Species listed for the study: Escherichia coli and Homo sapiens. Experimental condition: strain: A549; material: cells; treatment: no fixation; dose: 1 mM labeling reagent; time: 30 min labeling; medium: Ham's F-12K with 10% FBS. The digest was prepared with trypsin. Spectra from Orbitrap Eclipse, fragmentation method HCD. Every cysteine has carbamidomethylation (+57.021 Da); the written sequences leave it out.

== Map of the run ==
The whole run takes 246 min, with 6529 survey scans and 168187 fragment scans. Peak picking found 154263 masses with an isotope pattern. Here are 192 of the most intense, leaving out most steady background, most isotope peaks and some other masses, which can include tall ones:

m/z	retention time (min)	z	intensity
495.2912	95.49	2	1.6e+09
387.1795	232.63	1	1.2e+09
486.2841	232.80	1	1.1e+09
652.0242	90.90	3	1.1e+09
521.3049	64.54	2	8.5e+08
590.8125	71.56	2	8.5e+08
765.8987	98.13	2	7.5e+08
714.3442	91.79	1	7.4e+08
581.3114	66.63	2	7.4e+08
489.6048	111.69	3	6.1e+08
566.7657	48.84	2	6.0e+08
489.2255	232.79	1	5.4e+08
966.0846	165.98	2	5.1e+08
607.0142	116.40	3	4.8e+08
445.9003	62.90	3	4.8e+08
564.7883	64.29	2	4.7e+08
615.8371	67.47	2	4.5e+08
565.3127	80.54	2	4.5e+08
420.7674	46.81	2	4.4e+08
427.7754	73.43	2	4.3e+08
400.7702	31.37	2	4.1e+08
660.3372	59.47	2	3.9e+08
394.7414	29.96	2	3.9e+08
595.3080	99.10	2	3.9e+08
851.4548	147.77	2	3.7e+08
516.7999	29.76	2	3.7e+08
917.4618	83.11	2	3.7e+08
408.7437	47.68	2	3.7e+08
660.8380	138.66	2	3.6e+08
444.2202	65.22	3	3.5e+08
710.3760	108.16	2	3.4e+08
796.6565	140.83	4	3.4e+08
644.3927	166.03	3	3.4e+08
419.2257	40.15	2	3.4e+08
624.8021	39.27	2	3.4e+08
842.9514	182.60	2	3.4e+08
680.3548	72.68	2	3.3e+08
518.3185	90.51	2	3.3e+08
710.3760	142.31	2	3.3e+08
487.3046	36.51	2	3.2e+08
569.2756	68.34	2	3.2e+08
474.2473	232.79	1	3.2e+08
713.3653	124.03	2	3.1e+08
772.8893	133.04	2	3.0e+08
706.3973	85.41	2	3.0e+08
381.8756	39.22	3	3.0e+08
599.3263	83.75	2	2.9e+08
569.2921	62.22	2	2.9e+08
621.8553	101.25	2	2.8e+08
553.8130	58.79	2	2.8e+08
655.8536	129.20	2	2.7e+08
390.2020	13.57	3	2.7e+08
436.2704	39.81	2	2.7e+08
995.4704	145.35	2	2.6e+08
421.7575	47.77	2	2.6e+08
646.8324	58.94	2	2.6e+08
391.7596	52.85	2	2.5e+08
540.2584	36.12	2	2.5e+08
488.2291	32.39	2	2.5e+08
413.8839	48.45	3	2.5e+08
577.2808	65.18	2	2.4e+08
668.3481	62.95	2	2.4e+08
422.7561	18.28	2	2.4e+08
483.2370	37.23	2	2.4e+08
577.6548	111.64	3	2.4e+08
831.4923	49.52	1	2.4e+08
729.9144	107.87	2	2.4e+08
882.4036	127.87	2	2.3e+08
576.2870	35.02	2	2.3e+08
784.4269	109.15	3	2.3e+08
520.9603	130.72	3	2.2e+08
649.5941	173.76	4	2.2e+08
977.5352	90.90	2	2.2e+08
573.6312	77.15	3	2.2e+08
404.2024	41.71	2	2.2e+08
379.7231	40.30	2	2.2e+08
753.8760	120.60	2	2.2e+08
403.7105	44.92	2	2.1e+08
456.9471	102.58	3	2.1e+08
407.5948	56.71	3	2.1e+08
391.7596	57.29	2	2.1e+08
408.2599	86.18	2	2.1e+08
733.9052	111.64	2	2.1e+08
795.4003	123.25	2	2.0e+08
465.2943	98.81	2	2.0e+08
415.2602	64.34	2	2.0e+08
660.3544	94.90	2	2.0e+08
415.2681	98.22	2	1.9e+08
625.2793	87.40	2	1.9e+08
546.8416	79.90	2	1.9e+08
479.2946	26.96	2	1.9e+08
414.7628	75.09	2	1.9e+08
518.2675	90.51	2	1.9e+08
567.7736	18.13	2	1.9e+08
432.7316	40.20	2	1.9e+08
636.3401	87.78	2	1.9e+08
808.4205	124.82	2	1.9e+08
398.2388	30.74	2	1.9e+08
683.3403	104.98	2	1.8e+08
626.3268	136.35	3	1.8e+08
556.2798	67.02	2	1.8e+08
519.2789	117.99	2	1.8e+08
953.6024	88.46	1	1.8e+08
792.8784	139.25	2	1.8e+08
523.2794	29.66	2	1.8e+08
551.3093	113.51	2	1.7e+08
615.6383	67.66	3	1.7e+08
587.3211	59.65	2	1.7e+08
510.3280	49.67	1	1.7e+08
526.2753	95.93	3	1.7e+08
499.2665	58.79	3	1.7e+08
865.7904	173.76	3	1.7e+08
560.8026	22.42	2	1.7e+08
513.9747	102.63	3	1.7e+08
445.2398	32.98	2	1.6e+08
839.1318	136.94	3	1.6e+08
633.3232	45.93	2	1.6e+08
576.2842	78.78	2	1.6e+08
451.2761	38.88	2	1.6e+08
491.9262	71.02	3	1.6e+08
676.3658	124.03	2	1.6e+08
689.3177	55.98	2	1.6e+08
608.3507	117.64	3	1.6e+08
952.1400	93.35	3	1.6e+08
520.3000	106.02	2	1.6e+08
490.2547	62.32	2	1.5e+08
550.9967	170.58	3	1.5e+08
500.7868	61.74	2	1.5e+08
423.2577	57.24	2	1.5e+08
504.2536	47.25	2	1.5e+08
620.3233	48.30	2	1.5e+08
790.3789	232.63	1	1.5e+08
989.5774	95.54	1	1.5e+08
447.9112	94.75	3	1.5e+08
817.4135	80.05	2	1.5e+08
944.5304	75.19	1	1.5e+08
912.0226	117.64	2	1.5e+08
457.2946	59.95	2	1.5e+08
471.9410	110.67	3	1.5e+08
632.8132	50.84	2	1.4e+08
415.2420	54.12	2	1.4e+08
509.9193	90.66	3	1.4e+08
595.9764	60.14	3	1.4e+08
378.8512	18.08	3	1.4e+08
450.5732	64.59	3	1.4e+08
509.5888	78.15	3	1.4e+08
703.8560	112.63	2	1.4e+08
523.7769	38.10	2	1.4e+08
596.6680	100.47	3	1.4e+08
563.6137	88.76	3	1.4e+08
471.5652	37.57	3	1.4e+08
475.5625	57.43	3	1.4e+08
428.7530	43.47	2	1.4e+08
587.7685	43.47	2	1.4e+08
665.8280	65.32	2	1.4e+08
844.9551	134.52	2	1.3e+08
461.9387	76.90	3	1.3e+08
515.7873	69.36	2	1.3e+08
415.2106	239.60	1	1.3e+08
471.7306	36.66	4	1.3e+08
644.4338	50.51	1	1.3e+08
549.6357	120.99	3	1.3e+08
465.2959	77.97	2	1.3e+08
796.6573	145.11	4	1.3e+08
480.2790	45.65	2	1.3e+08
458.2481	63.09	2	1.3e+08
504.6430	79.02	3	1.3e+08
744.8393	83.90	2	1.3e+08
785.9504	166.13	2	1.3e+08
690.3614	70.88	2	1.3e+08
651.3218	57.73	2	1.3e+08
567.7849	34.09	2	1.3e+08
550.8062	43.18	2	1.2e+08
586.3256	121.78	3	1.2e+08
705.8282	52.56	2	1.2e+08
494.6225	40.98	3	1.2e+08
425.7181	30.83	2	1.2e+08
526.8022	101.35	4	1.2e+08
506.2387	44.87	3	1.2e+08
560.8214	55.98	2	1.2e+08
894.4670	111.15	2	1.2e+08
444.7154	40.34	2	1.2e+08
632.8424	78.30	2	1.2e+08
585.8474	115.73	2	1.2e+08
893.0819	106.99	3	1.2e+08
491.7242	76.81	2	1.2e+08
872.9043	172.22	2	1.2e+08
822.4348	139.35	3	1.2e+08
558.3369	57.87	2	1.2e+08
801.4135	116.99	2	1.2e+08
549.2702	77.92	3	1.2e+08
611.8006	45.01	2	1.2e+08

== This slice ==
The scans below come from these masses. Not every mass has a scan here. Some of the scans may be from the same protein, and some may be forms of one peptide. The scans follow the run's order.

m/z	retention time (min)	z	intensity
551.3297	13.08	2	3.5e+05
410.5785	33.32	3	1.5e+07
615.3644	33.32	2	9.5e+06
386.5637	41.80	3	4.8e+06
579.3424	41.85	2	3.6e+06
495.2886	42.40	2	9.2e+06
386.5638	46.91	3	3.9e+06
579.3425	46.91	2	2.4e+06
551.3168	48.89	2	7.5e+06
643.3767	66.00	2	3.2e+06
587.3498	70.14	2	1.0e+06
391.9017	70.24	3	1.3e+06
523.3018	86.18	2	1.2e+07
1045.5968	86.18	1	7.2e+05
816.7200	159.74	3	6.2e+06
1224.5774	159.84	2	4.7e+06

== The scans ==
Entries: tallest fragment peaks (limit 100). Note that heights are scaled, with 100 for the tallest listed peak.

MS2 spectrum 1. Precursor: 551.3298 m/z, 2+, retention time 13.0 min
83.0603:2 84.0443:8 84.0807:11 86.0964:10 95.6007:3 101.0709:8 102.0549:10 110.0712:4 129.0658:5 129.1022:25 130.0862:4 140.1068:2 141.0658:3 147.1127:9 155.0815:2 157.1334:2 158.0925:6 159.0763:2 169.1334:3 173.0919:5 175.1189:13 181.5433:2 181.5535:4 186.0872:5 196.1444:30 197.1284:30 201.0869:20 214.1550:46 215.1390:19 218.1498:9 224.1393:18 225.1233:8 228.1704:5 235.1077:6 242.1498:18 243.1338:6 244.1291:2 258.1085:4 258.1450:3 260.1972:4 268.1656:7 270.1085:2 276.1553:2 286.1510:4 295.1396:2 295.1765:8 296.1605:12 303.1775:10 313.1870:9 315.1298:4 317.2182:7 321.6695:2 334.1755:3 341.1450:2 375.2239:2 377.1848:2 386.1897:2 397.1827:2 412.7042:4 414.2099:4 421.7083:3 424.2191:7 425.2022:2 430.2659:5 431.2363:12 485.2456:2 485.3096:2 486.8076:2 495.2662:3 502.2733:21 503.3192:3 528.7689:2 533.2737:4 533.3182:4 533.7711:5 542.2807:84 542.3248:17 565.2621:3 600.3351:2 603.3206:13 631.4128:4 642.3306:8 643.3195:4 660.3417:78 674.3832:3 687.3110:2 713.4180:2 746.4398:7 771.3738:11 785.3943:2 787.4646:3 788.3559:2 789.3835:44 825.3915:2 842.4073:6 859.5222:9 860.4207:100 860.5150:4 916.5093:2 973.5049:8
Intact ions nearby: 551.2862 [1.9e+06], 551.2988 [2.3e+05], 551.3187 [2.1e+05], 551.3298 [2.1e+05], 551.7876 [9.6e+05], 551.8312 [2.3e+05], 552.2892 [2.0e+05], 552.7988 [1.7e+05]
Rank 1: EILDKKVEK
Confidence in the match: 0.90
Fragment matches: 84.0443 [imm E-18]; 84.0807 [imm K-17]; 86.0964 [imm L/I]; 102.0549 [a1]; 129.1022 [y1-18]; 130.0862 [y1-17]; 147.1127 [y1]; 215.1390 [a2]; 225.1233 [b2-18]; 243.1338 [b2]; 258.1450 [y2-18]; 276.1553 [y2]; 375.2239 [y3]; 430.2659 [y7^2]; 485.3096 [y4-18]; 486.8076 [y8^2]; 503.3192 [y4]; 542.3248 [parent-18^2]; 631.4128 [y5]; 746.4398 [y6]; 859.5222 [y7]
Likely interfering peptide: QLAEGTAQQR (2+), giving 175.1189 [y1]; 242.1498 [b2]; 303.1775 [y2]; 313.1870 [b3]; 431.2363 [y3]; 502.2733 [y4]; 603.3206 [y5]; 660.3417 [y6]; 789.3835 [y7]; 860.4207 [y8]; 973.5049 [y9]

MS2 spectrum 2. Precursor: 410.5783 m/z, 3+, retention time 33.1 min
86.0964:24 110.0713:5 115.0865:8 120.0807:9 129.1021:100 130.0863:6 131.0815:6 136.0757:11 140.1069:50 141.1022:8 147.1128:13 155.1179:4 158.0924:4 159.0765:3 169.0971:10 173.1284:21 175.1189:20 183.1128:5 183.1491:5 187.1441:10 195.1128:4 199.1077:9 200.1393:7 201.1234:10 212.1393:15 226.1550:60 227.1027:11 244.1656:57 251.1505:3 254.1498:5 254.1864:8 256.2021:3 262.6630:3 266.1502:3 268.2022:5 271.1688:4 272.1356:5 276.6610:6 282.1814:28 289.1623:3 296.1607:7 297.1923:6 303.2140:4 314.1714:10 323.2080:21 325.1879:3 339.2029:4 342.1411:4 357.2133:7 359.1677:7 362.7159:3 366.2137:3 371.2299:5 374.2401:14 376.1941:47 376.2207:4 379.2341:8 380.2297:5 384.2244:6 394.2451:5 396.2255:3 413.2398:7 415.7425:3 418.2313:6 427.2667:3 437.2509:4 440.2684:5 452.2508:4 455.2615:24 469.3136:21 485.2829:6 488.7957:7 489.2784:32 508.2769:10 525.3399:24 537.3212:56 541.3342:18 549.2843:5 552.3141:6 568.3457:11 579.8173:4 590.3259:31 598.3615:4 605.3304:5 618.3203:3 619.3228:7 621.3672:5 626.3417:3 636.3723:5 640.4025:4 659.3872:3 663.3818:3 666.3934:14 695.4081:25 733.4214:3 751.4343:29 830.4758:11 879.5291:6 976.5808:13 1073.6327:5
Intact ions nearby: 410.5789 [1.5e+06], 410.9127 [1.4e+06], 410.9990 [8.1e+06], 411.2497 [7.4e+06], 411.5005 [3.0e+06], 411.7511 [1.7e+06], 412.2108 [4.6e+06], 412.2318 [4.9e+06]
Rank 1: KVEK(prop)VTISNR
Confidence in the match: 0.90
Fragment matches: 86.0964 [imm L/I]; 158.0924 [y1-17]; 175.1189 [y1]; 271.1688 [b4^2]; 272.1356 [y2-17]; 289.1623 [y2]; 339.2029 [b3-18]; 357.2133 [b3]; 359.1677 [y3-17]; 362.7159 [b6-17^2]; 371.2299 [b6^2]; 376.1941 [y3]; 489.2784 [y4]; 541.3342 [b4]; 590.3259 [y5]; 640.4025 [b5]

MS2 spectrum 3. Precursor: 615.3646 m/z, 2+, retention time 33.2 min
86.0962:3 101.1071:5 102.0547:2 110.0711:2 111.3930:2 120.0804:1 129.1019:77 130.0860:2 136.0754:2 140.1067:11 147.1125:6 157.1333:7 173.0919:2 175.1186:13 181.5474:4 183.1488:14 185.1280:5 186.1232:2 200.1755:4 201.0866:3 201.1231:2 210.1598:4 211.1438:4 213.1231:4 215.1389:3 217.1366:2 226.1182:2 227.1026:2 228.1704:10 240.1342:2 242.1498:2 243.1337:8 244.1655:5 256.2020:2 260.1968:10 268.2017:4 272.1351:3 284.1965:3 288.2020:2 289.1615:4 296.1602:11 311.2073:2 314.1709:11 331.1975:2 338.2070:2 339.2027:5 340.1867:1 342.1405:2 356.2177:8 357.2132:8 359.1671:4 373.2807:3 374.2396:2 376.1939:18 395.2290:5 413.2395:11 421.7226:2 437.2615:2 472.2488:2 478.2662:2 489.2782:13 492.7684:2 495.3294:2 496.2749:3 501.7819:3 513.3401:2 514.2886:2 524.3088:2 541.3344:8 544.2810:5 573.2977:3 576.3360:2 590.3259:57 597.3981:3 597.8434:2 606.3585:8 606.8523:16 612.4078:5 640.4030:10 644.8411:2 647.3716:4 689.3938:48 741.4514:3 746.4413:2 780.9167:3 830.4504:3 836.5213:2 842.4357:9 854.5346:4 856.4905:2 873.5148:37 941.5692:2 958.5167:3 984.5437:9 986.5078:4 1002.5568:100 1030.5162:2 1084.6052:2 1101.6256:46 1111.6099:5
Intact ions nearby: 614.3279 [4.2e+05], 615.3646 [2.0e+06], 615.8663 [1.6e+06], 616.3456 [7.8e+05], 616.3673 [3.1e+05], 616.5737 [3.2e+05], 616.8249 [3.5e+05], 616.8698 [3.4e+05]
The same neutral mass as scan 2, at another charge and at about the same time. The peaks in common include scan 2's b3, b4, b5, y1, y2, y3, y4 and y5.
Rank 1: KVEK(prop)VTISNR
Confidence in the match: 0.90
Fragment matches: 86.0962 [imm L/I]; 101.1071 [a1]; 102.0547 [imm E]; 175.1186 [y1]; 200.1755 [a2]; 201.1231 [internal VT]; 210.1598 [b2-18]; 211.1438 [b2-17]; 215.1389 [internal TI]; 228.1704 [b2]; 256.2020 [internal K(prop)V-28]; 272.1351 [y2-17]; 284.1965 [internal K(prop)V]; 289.1615 [y2]; 296.1602 [internal EK(prop)-18]; 314.1709 [internal EK(prop)]; 339.2027 [b3-18]; 340.1867 [b3-17]; 357.2132 [b3]; 359.1671 [y3-17]; 376.1939 [y3]; 395.2290 [internal VEK(prop)-18]; 413.2395 [internal VEK(prop)]; 437.2615 [y7^2]; 472.2488 [y4-17]; 489.2782 [y4]; 501.7819 [y8^2]; 513.3401 [a4]; 514.2886 [internal EK(prop)VT]; 524.3088 [b4-17]; 541.3344 [b4]; 573.2977 [y5-17]; 590.3259 [y5]; 606.3585 [parent-18^2]; 606.8523 [parent-17^2]; 612.4078 [a5]; 640.4030 [b5]; 689.3938 [y6]; 741.4514 [b6]; 836.5213 [b7-18]; 854.5346 [b7]; 856.4905 [y7-17]; 873.5148 [y7]; 941.5692 [b8]; 984.5437 [y8-18]; 1002.5568 [y8]; 1084.6052 [y9-17]; 1101.6256 [y9]

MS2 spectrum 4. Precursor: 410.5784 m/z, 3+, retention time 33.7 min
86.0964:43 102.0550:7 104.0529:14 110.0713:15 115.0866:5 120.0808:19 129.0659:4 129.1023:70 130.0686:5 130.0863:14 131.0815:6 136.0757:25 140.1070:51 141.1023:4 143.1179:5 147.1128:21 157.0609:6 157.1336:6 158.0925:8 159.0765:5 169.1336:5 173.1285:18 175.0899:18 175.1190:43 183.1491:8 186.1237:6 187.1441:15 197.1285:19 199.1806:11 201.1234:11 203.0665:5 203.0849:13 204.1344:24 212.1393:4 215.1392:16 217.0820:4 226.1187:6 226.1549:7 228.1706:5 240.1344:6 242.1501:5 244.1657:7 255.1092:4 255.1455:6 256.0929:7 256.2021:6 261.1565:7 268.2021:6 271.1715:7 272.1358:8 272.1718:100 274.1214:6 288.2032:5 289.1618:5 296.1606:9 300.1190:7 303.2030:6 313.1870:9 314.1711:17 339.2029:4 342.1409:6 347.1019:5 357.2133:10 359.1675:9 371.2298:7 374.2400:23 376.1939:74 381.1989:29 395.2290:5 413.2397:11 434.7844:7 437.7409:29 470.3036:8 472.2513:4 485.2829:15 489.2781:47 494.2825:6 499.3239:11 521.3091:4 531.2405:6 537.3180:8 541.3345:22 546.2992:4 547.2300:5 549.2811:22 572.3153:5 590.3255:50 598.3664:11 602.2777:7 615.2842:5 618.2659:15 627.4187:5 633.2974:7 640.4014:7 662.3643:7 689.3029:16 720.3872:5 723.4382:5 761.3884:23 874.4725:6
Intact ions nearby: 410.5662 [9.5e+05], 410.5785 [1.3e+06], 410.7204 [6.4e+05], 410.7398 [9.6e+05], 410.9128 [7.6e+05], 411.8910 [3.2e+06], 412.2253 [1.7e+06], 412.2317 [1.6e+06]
The same precursor as scan 2. Shared peaks include scan 2's b4^2, b5, b6^2, y1, y2, y3, y4 and y5.
Rank 1: KVEK(prop)VTISNR
Confidence in the match: 0.90
Fragment matches: 86.0964 [imm L/I]; 102.0550 [imm E]; 158.0925 [y1-17]; 175.1190 [y1]; 228.1706 [b2]; 271.1715 [b4^2]; 272.1358 [y2-17]; 289.1618 [y2]; 339.2029 [b3-18]; 357.2133 [b3]; 359.1675 [y3-17]; 371.2298 [b6^2]; 376.1939 [y3]; 395.2290 [internal VEK(prop)-18]; 413.2397 [internal VEK(prop)]; 472.2513 [y4-17]; 489.2781 [y4]; 541.3345 [b4]; 572.3153 [y5-18]; 590.3255 [y5]; 640.4014 [b5]; 723.4382 [b6-18]

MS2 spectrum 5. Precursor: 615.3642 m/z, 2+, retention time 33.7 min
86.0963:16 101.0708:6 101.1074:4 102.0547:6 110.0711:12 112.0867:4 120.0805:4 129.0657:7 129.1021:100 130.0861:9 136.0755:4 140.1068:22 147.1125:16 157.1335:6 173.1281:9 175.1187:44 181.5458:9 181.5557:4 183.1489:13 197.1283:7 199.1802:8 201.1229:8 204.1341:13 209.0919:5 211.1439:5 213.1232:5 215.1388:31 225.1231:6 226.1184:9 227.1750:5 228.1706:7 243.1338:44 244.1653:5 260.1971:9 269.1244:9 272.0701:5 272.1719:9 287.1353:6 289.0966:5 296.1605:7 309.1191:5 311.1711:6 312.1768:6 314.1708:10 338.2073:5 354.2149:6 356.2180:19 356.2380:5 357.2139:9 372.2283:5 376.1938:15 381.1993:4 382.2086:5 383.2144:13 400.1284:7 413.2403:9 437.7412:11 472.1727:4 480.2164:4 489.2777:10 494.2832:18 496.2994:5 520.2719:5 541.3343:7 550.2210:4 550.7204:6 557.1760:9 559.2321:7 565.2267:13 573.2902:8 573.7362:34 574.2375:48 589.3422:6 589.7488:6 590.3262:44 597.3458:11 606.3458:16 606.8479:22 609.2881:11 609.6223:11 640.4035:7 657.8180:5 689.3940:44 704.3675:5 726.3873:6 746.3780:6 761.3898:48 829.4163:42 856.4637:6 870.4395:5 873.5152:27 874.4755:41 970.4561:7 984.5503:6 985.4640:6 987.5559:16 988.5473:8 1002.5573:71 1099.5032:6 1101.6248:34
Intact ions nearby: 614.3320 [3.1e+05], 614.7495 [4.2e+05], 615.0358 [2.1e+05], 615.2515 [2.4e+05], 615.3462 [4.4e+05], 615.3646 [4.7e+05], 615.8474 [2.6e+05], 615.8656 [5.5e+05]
Same neutral mass as scan 4, in a different charge state and at about the same time. Recurring here: that scan's b2, b3, b4, b5, y1, y3, y4 and y5.
Rank 1: KVEK(prop)VTISNR
Confidence in the match: 0.90
Fragment matches: 86.0963 [imm L/I]; 101.1074 [a1]; 102.0547 [imm E]; 112.0867 [imm R-17]; 175.1187 [y1]; 211.1439 [b2-17]; 228.1706 [b2]; 357.2139 [b3]; 376.1938 [y3]; 413.2403 [internal VEK(prop)]; 489.2777 [y4]; 541.3343 [b4]; 590.3262 [y5]; 606.8479 [parent-17^2]; 640.4035 [b5]; 689.3940 [y6]; 873.5152 [y7]; 984.5503 [y8-18]; 1002.5573 [y8]; 1101.6248 [y9]

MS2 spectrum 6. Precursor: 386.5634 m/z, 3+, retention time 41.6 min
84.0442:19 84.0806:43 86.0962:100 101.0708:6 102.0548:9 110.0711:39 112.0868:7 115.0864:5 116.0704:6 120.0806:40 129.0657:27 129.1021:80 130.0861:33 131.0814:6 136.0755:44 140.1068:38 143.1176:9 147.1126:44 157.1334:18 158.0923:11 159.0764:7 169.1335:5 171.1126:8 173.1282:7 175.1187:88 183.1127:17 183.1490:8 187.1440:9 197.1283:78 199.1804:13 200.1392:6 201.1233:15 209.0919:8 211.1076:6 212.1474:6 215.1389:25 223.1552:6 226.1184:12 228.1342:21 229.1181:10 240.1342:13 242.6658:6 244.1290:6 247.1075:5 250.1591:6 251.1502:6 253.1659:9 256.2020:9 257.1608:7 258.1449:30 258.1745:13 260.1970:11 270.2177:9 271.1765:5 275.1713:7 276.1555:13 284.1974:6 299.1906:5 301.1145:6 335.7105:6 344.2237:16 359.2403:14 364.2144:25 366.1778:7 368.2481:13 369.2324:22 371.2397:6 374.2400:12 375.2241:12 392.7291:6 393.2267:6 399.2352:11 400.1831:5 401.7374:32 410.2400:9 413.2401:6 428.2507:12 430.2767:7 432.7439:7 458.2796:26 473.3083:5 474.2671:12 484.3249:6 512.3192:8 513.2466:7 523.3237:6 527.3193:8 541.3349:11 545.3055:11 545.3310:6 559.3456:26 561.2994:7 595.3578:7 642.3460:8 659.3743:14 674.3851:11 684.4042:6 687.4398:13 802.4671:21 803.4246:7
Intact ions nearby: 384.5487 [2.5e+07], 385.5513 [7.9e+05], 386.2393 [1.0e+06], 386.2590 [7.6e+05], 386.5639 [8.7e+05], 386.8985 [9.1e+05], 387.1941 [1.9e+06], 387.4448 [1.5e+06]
Relative to scan 1, this peptide measures about 56.02 Da heavier. The peaks in common include scan 1's y1, y2 and y3. Shifted by that mass, divided by the ion's charge: that scan's y4 to 559.3456, y5 to 687.4398, y6 to 802.4671, y7^2 to 458.2796.
Rank 1: EILDKK(prop)VEK
Confidence in the match: 0.90
Fragment matches: 84.0442 [imm E-18]; 84.0806 [imm K-17]; 86.0962 [imm L/I]; 102.0548 [a1]; 129.1021 [y1-18]; 130.0861 [y1-17]; 147.1126 [y1]; 215.1389 [a2]; 258.1449 [y2-18]; 276.1555 [y2]; 335.7105 [y5-17^2]; 344.2237 [y5^2]; 375.2241 [y3]; 392.7291 [y6-18^2]; 393.2267 [y6-17^2]; 401.7374 [y6^2]; 413.2401 [internal K(prop)VE]; 428.2507 [internal DKK(prop)]; 458.2796 [y7^2]; 527.3193 [internal DKK(prop)V]; 541.3349 [y4-18]; 559.3456 [y4]; 687.4398 [y5]; 802.4671 [y6]

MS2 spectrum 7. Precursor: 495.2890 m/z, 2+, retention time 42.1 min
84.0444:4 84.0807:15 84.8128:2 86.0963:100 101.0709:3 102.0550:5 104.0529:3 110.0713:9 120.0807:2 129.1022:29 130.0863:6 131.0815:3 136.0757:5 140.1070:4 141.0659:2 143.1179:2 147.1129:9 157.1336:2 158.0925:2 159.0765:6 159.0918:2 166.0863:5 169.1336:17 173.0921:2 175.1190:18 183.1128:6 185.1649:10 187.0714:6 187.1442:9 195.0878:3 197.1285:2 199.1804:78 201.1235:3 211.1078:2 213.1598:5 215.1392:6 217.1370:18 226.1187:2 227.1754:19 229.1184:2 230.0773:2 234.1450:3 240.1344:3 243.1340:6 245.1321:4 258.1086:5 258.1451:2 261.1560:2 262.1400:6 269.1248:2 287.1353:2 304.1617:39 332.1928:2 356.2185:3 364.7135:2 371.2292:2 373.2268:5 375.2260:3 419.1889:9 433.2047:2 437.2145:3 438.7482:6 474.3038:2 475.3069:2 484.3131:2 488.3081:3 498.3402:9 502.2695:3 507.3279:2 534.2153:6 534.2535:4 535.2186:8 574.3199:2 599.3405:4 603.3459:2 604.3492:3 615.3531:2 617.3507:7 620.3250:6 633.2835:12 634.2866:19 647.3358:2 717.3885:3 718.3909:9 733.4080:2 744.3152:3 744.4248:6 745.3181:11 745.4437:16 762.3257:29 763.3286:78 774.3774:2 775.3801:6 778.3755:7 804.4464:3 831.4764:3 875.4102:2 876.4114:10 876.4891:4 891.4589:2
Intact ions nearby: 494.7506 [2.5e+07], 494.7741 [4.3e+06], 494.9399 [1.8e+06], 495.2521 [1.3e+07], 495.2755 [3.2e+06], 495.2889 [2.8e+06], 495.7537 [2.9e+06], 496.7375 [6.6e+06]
Rank 1: LMKEILDK
Confidence in the match: 0.99
Fragment matches: 84.0444 [imm E-18]; 84.0807 [imm K-17]; 86.0963 [imm L/I]; 102.0550 [imm E]; 104.0529 [imm M]; 129.1022 [y1-18]; 130.0863 [y1-17]; 147.1129 [y1]; 217.1370 [a2]; 245.1321 [b2]; 262.1400 [y2]; 356.2185 [internal EIL]; 364.7135 [y6-17^2]; 371.2292 [internal KEI]; 373.2268 [b3]; 375.2260 [y3]; 438.7482 [y7^2]; 484.3131 [internal KEIL]; 488.3081 [y4]; 502.2695 [b4]; 599.3405 [y5-18]; 615.3531 [b5]; 617.3507 [y5]; 745.4437 [y6]; 876.4891 [y7]

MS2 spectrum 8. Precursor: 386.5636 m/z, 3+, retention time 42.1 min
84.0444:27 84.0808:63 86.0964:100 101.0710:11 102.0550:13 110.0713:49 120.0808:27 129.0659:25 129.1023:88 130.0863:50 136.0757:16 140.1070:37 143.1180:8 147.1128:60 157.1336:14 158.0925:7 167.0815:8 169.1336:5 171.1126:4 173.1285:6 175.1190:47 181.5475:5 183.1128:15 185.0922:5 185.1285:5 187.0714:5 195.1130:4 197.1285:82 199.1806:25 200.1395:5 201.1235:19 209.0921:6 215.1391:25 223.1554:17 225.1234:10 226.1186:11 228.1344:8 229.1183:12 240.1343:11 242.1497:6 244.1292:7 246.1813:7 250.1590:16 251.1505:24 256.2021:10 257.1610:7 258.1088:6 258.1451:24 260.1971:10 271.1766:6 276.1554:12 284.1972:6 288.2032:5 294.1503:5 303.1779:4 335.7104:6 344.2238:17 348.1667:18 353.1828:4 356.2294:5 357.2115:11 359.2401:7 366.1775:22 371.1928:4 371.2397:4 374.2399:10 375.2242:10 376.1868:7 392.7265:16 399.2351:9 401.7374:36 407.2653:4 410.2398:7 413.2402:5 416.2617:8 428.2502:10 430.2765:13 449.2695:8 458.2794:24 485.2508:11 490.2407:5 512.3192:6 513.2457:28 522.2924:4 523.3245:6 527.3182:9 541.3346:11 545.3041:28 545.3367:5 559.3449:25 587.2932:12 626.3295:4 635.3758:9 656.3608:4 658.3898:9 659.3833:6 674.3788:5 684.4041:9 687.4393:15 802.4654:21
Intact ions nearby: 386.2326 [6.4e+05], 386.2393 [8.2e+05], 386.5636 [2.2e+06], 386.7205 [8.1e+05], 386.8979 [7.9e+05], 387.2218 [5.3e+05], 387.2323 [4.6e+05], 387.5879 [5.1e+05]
Same precursor as scan 6. Shared peaks include scan 6's y2, y3, y4, y5, y5^2, y6, y6^2 and y7^2.
Rank 1: EILDKK(prop)VEK
Confidence in the match: 0.90
Fragment matches: 84.0444 [imm E-18]; 84.0808 [imm K-17]; 86.0964 [imm L/I]; 102.0550 [a1]; 129.1023 [y1-18]; 130.0863 [y1-17]; 147.1128 [y1]; 215.1391 [a2]; 225.1234 [b2-18]; 258.1451 [y2-18]; 276.1554 [y2]; 335.7104 [y5-17^2]; 344.2238 [y5^2]; 357.2115 [y3-18]; 375.2242 [y3]; 401.7374 [y6^2]; 413.2402 [internal K(prop)VE]; 428.2502 [internal DKK(prop)]; 449.2695 [y7-18^2]; 458.2794 [y7^2]; 527.3182 [internal DKK(prop)V]; 541.3346 [y4-18]; 559.3449 [y4]; 687.4393 [y5]; 802.4654 [y6]

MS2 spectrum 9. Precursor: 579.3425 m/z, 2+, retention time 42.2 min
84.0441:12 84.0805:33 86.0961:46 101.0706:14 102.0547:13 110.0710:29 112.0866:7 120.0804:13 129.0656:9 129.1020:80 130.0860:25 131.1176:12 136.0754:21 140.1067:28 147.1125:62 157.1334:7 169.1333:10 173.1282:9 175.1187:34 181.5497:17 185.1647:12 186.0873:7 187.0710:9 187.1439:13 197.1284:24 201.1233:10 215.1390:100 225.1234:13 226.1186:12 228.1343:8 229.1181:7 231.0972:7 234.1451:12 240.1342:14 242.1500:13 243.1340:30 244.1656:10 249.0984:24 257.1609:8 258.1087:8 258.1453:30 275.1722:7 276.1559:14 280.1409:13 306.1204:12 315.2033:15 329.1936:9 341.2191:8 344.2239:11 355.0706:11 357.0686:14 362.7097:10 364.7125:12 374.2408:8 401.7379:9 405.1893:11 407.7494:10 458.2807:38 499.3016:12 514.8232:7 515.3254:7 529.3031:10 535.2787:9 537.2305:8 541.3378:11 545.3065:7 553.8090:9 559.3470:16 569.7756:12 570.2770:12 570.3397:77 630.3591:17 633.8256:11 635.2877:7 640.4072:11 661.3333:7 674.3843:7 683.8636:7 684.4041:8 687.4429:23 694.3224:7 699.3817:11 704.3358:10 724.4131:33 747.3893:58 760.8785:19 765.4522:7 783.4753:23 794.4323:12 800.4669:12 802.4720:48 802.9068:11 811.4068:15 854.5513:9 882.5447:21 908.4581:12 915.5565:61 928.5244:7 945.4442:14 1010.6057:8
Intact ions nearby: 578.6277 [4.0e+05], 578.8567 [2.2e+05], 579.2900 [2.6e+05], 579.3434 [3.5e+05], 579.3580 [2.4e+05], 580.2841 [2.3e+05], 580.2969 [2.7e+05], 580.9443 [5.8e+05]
The same neutral mass as scan 8, at another charge and at about the same time. The peaks in common include that scan's y1, y2, y4, y5, y5^2, y6, y6^2 and y7^2.
Rank 1: EILDKK(prop)VEK
Confidence in the match: 0.90
Fragment matches: 84.0441 [imm E-18]; 84.0805 [imm K-17]; 86.0961 [imm L/I]; 102.0547 [a1]; 129.1020 [y1-18]; 130.0860 [y1-17]; 147.1125 [y1]; 215.1390 [a2]; 225.1234 [b2-18]; 243.1340 [b2]; 258.1453 [y2-18]; 276.1559 [y2]; 344.2239 [y5^2]; 401.7379 [y6^2]; 458.2807 [y7^2]; 514.8232 [y8^2]; 515.3254 [y8^2 13C]; 541.3378 [y4-18]; 559.3470 [y4]; 570.3397 [parent-18^2]; 687.4429 [y5]; 765.4522 [b6-18]; 783.4753 [b6]; 802.4720 [y6]; 882.5447 [b7]; 915.5565 [y7]

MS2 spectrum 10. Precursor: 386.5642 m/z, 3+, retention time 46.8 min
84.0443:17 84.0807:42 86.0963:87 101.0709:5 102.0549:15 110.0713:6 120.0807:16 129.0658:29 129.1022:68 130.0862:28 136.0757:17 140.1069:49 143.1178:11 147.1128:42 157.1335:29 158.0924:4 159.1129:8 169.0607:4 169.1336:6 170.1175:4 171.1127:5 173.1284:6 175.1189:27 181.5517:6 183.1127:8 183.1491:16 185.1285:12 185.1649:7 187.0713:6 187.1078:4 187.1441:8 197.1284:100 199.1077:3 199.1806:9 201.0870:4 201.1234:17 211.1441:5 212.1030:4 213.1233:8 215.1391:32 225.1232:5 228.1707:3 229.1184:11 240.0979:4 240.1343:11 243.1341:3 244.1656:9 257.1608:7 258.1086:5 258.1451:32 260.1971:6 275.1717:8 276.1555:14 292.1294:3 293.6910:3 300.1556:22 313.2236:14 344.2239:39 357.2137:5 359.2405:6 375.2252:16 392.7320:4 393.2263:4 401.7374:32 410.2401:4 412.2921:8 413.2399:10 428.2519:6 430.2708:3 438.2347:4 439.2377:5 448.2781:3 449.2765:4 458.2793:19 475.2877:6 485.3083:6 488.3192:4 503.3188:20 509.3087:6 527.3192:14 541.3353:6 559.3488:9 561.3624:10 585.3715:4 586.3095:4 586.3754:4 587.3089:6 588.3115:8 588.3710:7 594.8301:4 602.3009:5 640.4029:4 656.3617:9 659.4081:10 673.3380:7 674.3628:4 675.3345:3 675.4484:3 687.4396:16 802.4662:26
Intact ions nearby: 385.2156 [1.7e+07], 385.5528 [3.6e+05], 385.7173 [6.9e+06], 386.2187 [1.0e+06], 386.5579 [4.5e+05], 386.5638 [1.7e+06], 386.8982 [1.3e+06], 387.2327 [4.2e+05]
The same neutral mass as scan 9, in a different charge state, but 5 min later. A modification may sit on another residue here, which would move the fragments between the two sites. Recurring here: scan 9's b2, y1, y2, y5, y5^2, y6, y6^2 and y7^2.
Rank 1: EILDK(prop)KVEK
Confidence in the match: 0.80
Not ruled out: EILDKK(prop)VEK (prob. 0.10)
Fragment matches for the first candidate: 84.0443 [imm E-18]; 84.0807 [imm K-17]; 86.0963 [imm L/I]; 102.0549 [a1]; 129.1022 [y1-18]; 130.0862 [y1-17]; 147.1128 [y1]; 215.1391 [a2]; 225.1232 [b2-18]; 243.1341 [b2]; 258.1451 [y2-18]; 276.1555 [y2]; 344.2239 [y5^2]; 357.2137 [y3-18]; 375.2252 [y3]; 392.7320 [y6-18^2]; 393.2263 [y6-17^2]; 401.7374 [y6^2]; 412.2921 [internal K(prop)KV]; 413.2399 [internal LDK(prop)]; 428.2519 [internal DK(prop)K]; 449.2765 [y7-18^2]; 458.2793 [y7^2]; 485.3083 [y4-18]; 503.3188 [y4]; 527.3192 [internal DK(prop)KV]; 541.3353 [internal LDK(prop)K]; 687.4396 [y5]; 802.4662 [y6]

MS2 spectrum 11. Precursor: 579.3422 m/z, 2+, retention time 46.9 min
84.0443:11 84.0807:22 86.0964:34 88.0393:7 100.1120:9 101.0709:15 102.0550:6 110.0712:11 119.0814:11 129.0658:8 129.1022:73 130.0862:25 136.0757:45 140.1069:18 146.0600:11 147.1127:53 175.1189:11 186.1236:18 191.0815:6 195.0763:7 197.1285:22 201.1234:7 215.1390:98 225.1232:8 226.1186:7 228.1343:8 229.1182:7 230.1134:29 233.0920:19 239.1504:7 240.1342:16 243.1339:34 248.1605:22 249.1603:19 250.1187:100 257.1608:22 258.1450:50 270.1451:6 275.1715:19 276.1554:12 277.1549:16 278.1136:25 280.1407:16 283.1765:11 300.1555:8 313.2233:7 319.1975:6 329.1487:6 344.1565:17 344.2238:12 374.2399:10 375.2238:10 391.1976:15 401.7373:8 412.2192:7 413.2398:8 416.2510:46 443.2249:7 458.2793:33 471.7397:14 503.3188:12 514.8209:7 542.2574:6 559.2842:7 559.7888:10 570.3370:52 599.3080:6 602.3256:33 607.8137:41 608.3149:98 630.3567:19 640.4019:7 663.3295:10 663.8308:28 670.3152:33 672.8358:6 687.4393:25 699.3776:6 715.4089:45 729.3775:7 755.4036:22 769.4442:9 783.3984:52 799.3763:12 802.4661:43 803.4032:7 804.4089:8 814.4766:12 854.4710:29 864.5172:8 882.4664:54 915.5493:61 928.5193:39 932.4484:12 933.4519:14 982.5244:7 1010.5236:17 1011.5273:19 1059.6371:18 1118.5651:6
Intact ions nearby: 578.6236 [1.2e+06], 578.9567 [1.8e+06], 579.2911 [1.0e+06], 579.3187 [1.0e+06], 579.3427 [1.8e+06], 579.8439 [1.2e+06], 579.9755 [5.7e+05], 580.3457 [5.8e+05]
Same precursor as scan 9, but 5 min later. A modification may sit on another residue here, which would move the fragments between the two sites. Recurring here: scan 9's y2, y5, y5^2, y6, y6^2, y7, y7^2 and y8^2.
Rank 1: EILDK(prop)KVEK
Confidence in the match: 0.90
Fragment matches: 84.0443 [imm E-18]; 84.0807 [imm K-17]; 86.0964 [imm L/I]; 88.0393 [imm D]; 102.0550 [a1]; 129.1022 [y1-18]; 130.0862 [y1-17]; 147.1127 [y1]; 215.1390 [a2]; 225.1232 [b2-18]; 243.1339 [b2]; 258.1450 [y2-18]; 276.1554 [y2]; 344.2238 [y5^2]; 375.2238 [y3]; 401.7373 [y6^2]; 413.2398 [internal LDK(prop)]; 458.2793 [y7^2]; 503.3188 [y4]; 514.8209 [y8^2]; 570.3370 [parent-18^2]; 687.4393 [y5]; 802.4661 [y6]; 864.5172 [b7-18]; 915.5493 [y7]

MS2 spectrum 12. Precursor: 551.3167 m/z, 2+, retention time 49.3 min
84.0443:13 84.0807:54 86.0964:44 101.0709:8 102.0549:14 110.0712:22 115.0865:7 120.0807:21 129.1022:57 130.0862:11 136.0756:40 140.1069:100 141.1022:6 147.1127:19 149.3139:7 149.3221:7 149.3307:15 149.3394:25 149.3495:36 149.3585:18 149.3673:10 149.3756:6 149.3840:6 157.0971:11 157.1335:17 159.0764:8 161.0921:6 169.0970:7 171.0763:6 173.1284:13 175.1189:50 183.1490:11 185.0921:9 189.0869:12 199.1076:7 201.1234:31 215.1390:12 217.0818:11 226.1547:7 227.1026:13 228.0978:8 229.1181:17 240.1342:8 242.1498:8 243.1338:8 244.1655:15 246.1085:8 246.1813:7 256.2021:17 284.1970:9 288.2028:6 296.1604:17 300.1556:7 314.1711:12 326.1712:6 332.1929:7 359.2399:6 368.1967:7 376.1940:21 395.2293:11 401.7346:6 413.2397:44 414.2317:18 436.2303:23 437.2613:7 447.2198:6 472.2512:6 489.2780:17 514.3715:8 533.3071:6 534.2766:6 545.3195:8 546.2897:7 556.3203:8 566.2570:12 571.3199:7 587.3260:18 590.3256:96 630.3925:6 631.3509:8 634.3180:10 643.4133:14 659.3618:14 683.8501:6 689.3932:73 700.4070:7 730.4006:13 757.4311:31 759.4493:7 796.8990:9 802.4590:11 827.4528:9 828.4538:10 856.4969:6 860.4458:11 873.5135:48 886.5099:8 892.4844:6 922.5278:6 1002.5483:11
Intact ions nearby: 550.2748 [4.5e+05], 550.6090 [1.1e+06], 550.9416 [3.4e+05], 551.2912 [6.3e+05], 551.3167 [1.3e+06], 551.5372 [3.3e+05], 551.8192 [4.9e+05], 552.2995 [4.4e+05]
Relative to scan 2, the neutral mass is about 128.09 Da lighter. Recurring here: that scan's y1, y3, y4 and y5. Shifted by that mass: that scan's b3 to 229.1181 (b2 here), b4 to 413.2397 (b3 here).
Rank 1: VEK(prop)VTISNR
Confidence in the match: 0.90
Fragment matches: 84.0443 [imm E-18]; 86.0964 [imm L/I]; 102.0549 [imm E]; 175.1189 [y1]; 201.1234 [a2]; 229.1181 [b2]; 376.1940 [y3]; 395.2293 [b3-18]; 413.2397 [b3]; 437.2613 [y7^2]; 472.2512 [y4-17]; 489.2780 [y4]; 590.3256 [y5]; 689.3932 [y6]; 873.5135 [y7]; 1002.5483 [y8]

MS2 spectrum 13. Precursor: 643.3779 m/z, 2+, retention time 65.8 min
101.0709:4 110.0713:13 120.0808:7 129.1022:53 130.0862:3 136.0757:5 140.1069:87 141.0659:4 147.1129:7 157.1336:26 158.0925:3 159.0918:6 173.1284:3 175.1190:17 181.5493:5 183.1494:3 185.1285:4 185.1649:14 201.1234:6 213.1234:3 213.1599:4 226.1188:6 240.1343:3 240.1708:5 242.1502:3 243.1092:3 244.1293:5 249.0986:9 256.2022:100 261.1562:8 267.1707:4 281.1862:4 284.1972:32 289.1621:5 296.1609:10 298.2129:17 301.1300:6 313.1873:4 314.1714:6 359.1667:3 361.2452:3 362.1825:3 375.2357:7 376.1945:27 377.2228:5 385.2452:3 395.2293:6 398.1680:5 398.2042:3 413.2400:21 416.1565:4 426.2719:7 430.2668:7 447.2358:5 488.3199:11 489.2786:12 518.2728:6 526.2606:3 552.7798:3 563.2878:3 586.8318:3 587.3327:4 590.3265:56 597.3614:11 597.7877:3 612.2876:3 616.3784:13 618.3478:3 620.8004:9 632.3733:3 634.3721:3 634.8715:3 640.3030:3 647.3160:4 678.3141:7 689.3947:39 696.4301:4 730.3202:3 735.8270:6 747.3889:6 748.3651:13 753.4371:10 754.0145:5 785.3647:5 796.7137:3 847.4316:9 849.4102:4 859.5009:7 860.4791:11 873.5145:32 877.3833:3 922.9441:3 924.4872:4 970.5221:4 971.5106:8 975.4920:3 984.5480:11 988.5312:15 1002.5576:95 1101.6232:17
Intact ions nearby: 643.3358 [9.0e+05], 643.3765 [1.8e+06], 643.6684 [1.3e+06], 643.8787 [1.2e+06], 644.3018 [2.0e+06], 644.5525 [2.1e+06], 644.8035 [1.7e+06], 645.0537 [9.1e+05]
Against scan 3, this peptide measures about 56.03 Da heavier. Recurring here: scan 3's y2, y3, y4, y5, y6, y7, y8 and y9. Moved by the same mass: scan 3's b2 to 284.1972, b3 to 413.2400, b4 to 597.3614, b5 to 696.4301.
Rank 1: K(prop)VEK(prop)VTISNR
Confidence in the match: 0.85
Not ruled out: (prop)-KVEK(prop)VTISNR (prob. 0.05)
Fragment matches for the first candidate: 157.1336 [a1]; 158.0925 [y1-17]; 173.1284 [internal VT-28]; 175.1190 [y1]; 201.1234 [internal VT]; 256.2022 [a2]; 267.1707 [b2-17]; 284.1972 [b2]; 289.1621 [y2]; 296.1609 [internal EK(prop)-18]; 314.1714 [internal EK(prop)]; 359.1667 [y3-17]; 376.1945 [y3]; 385.2452 [a3]; 395.2293 [b3-18]; 413.2400 [b3]; 489.2786 [y4]; 590.3265 [y5]; 597.3614 [b4]; 634.3721 [parent-18^2]; 634.8715 [parent-18^2 13C]; 689.3947 [y6]; 696.4301 [b5]; 873.5145 [y7]; 984.5480 [y8-18]; 1002.5576 [y8]; 1101.6232 [y9]

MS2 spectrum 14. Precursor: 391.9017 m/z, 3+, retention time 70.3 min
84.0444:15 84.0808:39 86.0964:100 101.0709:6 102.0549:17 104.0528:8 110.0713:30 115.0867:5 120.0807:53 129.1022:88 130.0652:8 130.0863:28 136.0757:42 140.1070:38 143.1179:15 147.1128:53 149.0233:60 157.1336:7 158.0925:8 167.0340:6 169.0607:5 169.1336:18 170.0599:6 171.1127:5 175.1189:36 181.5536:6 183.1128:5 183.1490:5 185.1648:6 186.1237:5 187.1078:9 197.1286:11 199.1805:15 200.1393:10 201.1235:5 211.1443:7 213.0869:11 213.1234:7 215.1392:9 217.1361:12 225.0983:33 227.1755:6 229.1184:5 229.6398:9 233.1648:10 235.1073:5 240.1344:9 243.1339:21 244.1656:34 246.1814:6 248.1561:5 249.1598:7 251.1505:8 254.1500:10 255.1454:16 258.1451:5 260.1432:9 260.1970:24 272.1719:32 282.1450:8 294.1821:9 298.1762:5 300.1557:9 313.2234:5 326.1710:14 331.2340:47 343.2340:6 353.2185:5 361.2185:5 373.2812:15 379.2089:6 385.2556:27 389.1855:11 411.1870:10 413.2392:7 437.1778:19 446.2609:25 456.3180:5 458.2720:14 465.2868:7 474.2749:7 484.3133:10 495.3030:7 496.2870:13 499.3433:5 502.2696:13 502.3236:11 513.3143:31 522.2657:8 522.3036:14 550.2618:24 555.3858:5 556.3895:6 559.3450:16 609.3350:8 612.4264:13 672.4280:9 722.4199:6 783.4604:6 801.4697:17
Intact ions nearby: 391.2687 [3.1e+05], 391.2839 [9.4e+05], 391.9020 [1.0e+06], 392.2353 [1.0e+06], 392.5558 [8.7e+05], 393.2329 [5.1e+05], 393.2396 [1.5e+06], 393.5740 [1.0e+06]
Compared with scan 7, this peptide measures about 184.12 Da heavier. Shared peaks include that scan's b4 and y1. Moved by the same mass: scan 7's y2 to 446.2609 (y3 here), y3 to 559.3450 (y4 here), y4 to 672.4280 (y5 here), y5 to 801.4697 (y6 here).
Rank 1: LMKEILDK(prop)K
Confidence in the match: 0.90
Fragment matches: 84.0444 [imm E-18]; 84.0808 [imm K-17]; 86.0964 [imm L/I]; 102.0549 [imm E]; 104.0528 [imm M]; 129.1022 [y1-18]; 130.0863 [y1-17]; 147.1128 [y1]; 217.1361 [a2]; 313.2234 [y2-18]; 331.2340 [y2]; 389.1855 [internal MKE]; 413.2392 [internal LDK(prop)]; 446.2609 [y3]; 465.2868 [y7^2]; 474.2749 [a4]; 484.3133 [internal KEIL]; 502.2696 [b4]; 559.3450 [y4]; 672.4280 [y5]; 783.4604 [y6-18]; 801.4697 [y6]

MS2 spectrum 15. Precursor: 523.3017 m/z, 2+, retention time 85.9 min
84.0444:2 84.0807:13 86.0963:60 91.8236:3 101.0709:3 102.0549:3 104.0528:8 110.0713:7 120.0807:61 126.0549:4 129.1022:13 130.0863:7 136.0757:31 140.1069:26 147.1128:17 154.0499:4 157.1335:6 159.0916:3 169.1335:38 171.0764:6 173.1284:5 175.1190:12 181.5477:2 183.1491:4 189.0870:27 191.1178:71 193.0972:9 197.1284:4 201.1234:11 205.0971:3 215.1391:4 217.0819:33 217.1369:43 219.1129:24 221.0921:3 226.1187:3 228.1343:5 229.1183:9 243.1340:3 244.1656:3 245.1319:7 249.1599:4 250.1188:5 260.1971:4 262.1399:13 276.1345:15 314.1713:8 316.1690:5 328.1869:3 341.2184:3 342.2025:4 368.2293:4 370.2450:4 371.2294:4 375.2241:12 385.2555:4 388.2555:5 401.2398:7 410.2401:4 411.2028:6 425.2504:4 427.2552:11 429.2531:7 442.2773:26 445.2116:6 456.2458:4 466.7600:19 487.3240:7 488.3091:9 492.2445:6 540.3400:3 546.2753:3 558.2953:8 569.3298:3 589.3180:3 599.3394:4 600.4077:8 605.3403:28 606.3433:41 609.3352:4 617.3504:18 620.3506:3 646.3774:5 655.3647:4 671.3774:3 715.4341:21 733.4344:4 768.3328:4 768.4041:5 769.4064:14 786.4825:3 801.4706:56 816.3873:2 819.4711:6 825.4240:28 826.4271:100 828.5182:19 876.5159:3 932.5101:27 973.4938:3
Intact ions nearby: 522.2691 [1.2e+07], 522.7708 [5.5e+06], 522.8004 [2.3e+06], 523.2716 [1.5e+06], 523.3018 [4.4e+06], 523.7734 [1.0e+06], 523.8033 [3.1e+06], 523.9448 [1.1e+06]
Relative to scan 7, this peptide measures about 56.03 Da heavier. The peaks in common include that scan's b2, y1, y2, y3, y4 and y5. Moved by the same mass: that scan's b3 to 429.2531, b4 to 558.2953, b5 to 671.3774, y6 to 801.4706, y7 to 932.5101.
Rank 1: LMK(prop)EILDK
Confidence in the match: 0.90
Fragment matches: 84.0444 [imm E-18]; 84.0807 [imm K-17]; 86.0963 [imm L/I]; 102.0549 [imm E]; 104.0528 [imm M]; 129.1022 [y1-18]; 130.0863 [y1-17]; 147.1128 [y1]; 217.1369 [a2]; 245.1319 [b2]; 262.1399 [y2]; 342.2025 [internal ILD]; 375.2241 [y3]; 401.2398 [y6^2]; 427.2552 [internal K(prop)EI]; 429.2531 [b3]; 445.2116 [internal MK(prop)E]; 466.7600 [y7^2]; 488.3091 [y4]; 540.3400 [internal K(prop)EIL]; 558.2953 [b4]; 599.3394 [y5-18]; 617.3504 [y5]; 671.3774 [b5]; 801.4706 [y6]; 932.5101 [y7]

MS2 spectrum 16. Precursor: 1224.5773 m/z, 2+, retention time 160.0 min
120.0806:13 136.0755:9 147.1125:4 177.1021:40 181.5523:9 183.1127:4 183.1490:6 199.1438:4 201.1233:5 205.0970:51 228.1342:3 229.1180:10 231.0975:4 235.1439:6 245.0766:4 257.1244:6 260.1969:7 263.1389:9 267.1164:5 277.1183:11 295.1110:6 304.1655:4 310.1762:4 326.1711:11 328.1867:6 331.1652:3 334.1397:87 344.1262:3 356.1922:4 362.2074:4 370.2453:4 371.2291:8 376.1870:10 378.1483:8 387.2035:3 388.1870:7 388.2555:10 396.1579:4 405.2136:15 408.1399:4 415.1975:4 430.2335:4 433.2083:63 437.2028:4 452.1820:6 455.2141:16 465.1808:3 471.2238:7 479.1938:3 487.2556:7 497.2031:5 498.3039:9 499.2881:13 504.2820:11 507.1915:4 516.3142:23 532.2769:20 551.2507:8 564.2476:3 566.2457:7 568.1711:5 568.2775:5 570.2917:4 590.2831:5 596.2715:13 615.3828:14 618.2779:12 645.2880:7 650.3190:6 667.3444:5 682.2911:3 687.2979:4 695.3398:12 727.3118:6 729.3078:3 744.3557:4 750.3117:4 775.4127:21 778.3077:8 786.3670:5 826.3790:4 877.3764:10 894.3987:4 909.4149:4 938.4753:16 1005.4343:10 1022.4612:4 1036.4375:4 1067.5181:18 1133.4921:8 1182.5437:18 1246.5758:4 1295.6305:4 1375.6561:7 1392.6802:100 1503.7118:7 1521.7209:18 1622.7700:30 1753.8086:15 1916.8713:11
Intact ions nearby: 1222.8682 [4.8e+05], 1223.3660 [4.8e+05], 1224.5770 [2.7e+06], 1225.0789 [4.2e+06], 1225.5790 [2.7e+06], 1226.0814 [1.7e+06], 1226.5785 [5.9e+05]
Rank 1: GFEVVYMTEPIDEYCVQQLK
Confidence in the match: 0.99
Fragment matches: 120.0806 [imm F]; 136.0755 [imm Y]; 147.1125 [y1]; 177.1021 [a2]; 199.1438 [internal VV]; 201.1233 [internal EV-28]; 205.0970 [b2]; 228.1342 [internal VQ]; 229.1180 [internal EV]; 231.0975 [internal TE]; 235.1439 [internal VY-28]; 245.0766 [internal DE]; 257.1244 [internal QQ]; 260.1969 [y2]; 263.1389 [internal VY]; 267.1164 [internal YM-28]; 277.1183 [internal FE]; 295.1110 [internal YM]; 310.1762 [internal EVV-18]; 326.1711 [internal PID]; 328.1867 [internal EVV]; 334.1397 [b3]; 356.1922 [internal VQQ]; 362.2074 [internal VVY]; 370.2453 [y3-18]; 371.2291 [y3-17]; 376.1870 [internal FEV]; 378.1483 [internal YMT-18]; 388.2555 [y3]; 396.1579 [internal YMT]; 405.2136 [a4]; 408.1399 [internal DEY]; 415.1975 [b4-18]; 433.2083 [b4]; 455.2141 [internal EPID]; 498.3039 [y4-18]; 499.2881 [y4-17]; 504.2820 [a5]; 516.3142 [y4]; 532.2769 [b5]; 568.1711 [internal DEYC]; 615.3828 [y5]; 618.2779 [internal PIDEY]; 667.3444 [a6]; 695.3398 [b6]; 775.4127 [y6]; 778.3077 [internal PIDEYC]; 826.3790 [b7]; 909.4149 [b8-18]; 938.4753 [y7]; 1067.5181 [y8]; 1182.5437 [y9]; 1295.6305 [y10]; 1375.6561 [y11-17]; 1392.6802 [y11]; 1503.7118 [y12-18]; 1521.7209 [y12]; 1622.7700 [y13]; 1753.8086 [y14]; 1916.8713 [y15]

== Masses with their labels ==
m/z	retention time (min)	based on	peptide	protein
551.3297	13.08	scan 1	EILDKKVEK	HSP90AB1 (or a close relative)
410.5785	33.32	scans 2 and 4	KVEK(prop)VTISNR	HSP90AB1 (or a close relative)
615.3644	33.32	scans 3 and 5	KVEK(prop)VTISNR	HSP90AB1 (or a close relative)
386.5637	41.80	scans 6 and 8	EILDKK(prop)VEK	HSP90AB1 (or a close relative)
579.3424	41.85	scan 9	EILDKK(prop)VEK	HSP90AB1 (or a close relative)
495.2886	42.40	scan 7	LMKEILDK	HSP90AB1 (or a close relative)
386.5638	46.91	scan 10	EILDK(prop)KVEK (site uncertain)	HSP90AB1 (or a close relative)
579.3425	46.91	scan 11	EILDK(prop)KVEK	HSP90AB1 (or a close relative)
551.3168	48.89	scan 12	VEK(prop)VTISNR	HSP90AB1 (or a close relative)
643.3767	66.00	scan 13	K(prop)VEK(prop)VTISNR (site uncertain)	HSP90AB1 (or a close relative)
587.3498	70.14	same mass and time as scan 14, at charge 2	LMKEILDK(prop)K	HSP90AB1 (or a close relative)
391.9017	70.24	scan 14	LMKEILDK(prop)K	HSP90AB1 (or a close relative)
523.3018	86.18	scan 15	LMK(prop)EILDK	HSP90AB1 (or a close relative)
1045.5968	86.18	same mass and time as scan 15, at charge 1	LMK(prop)EILDK	HSP90AB1 (or a close relative)
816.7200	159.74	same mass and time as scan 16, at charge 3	GFEVVYMTEPIDEYCVQQLK	HSP90AB1 (or a close relative)
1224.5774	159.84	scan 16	GFEVVYMTEPIDEYCVQQLK	HSP90AB1 (or a close relative)

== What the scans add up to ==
- Scans 1, 2, 3, 4, 5, 6, 7, 8, 9, 10, 11, 12, 13, 14, 15 and 16: 6 peptides of Heat shock protein HSP 90-beta (HSP90AB1, P08238). These scans cover residues 507-526 and 566-583 of its 724 residues. Each could also come from a close relative.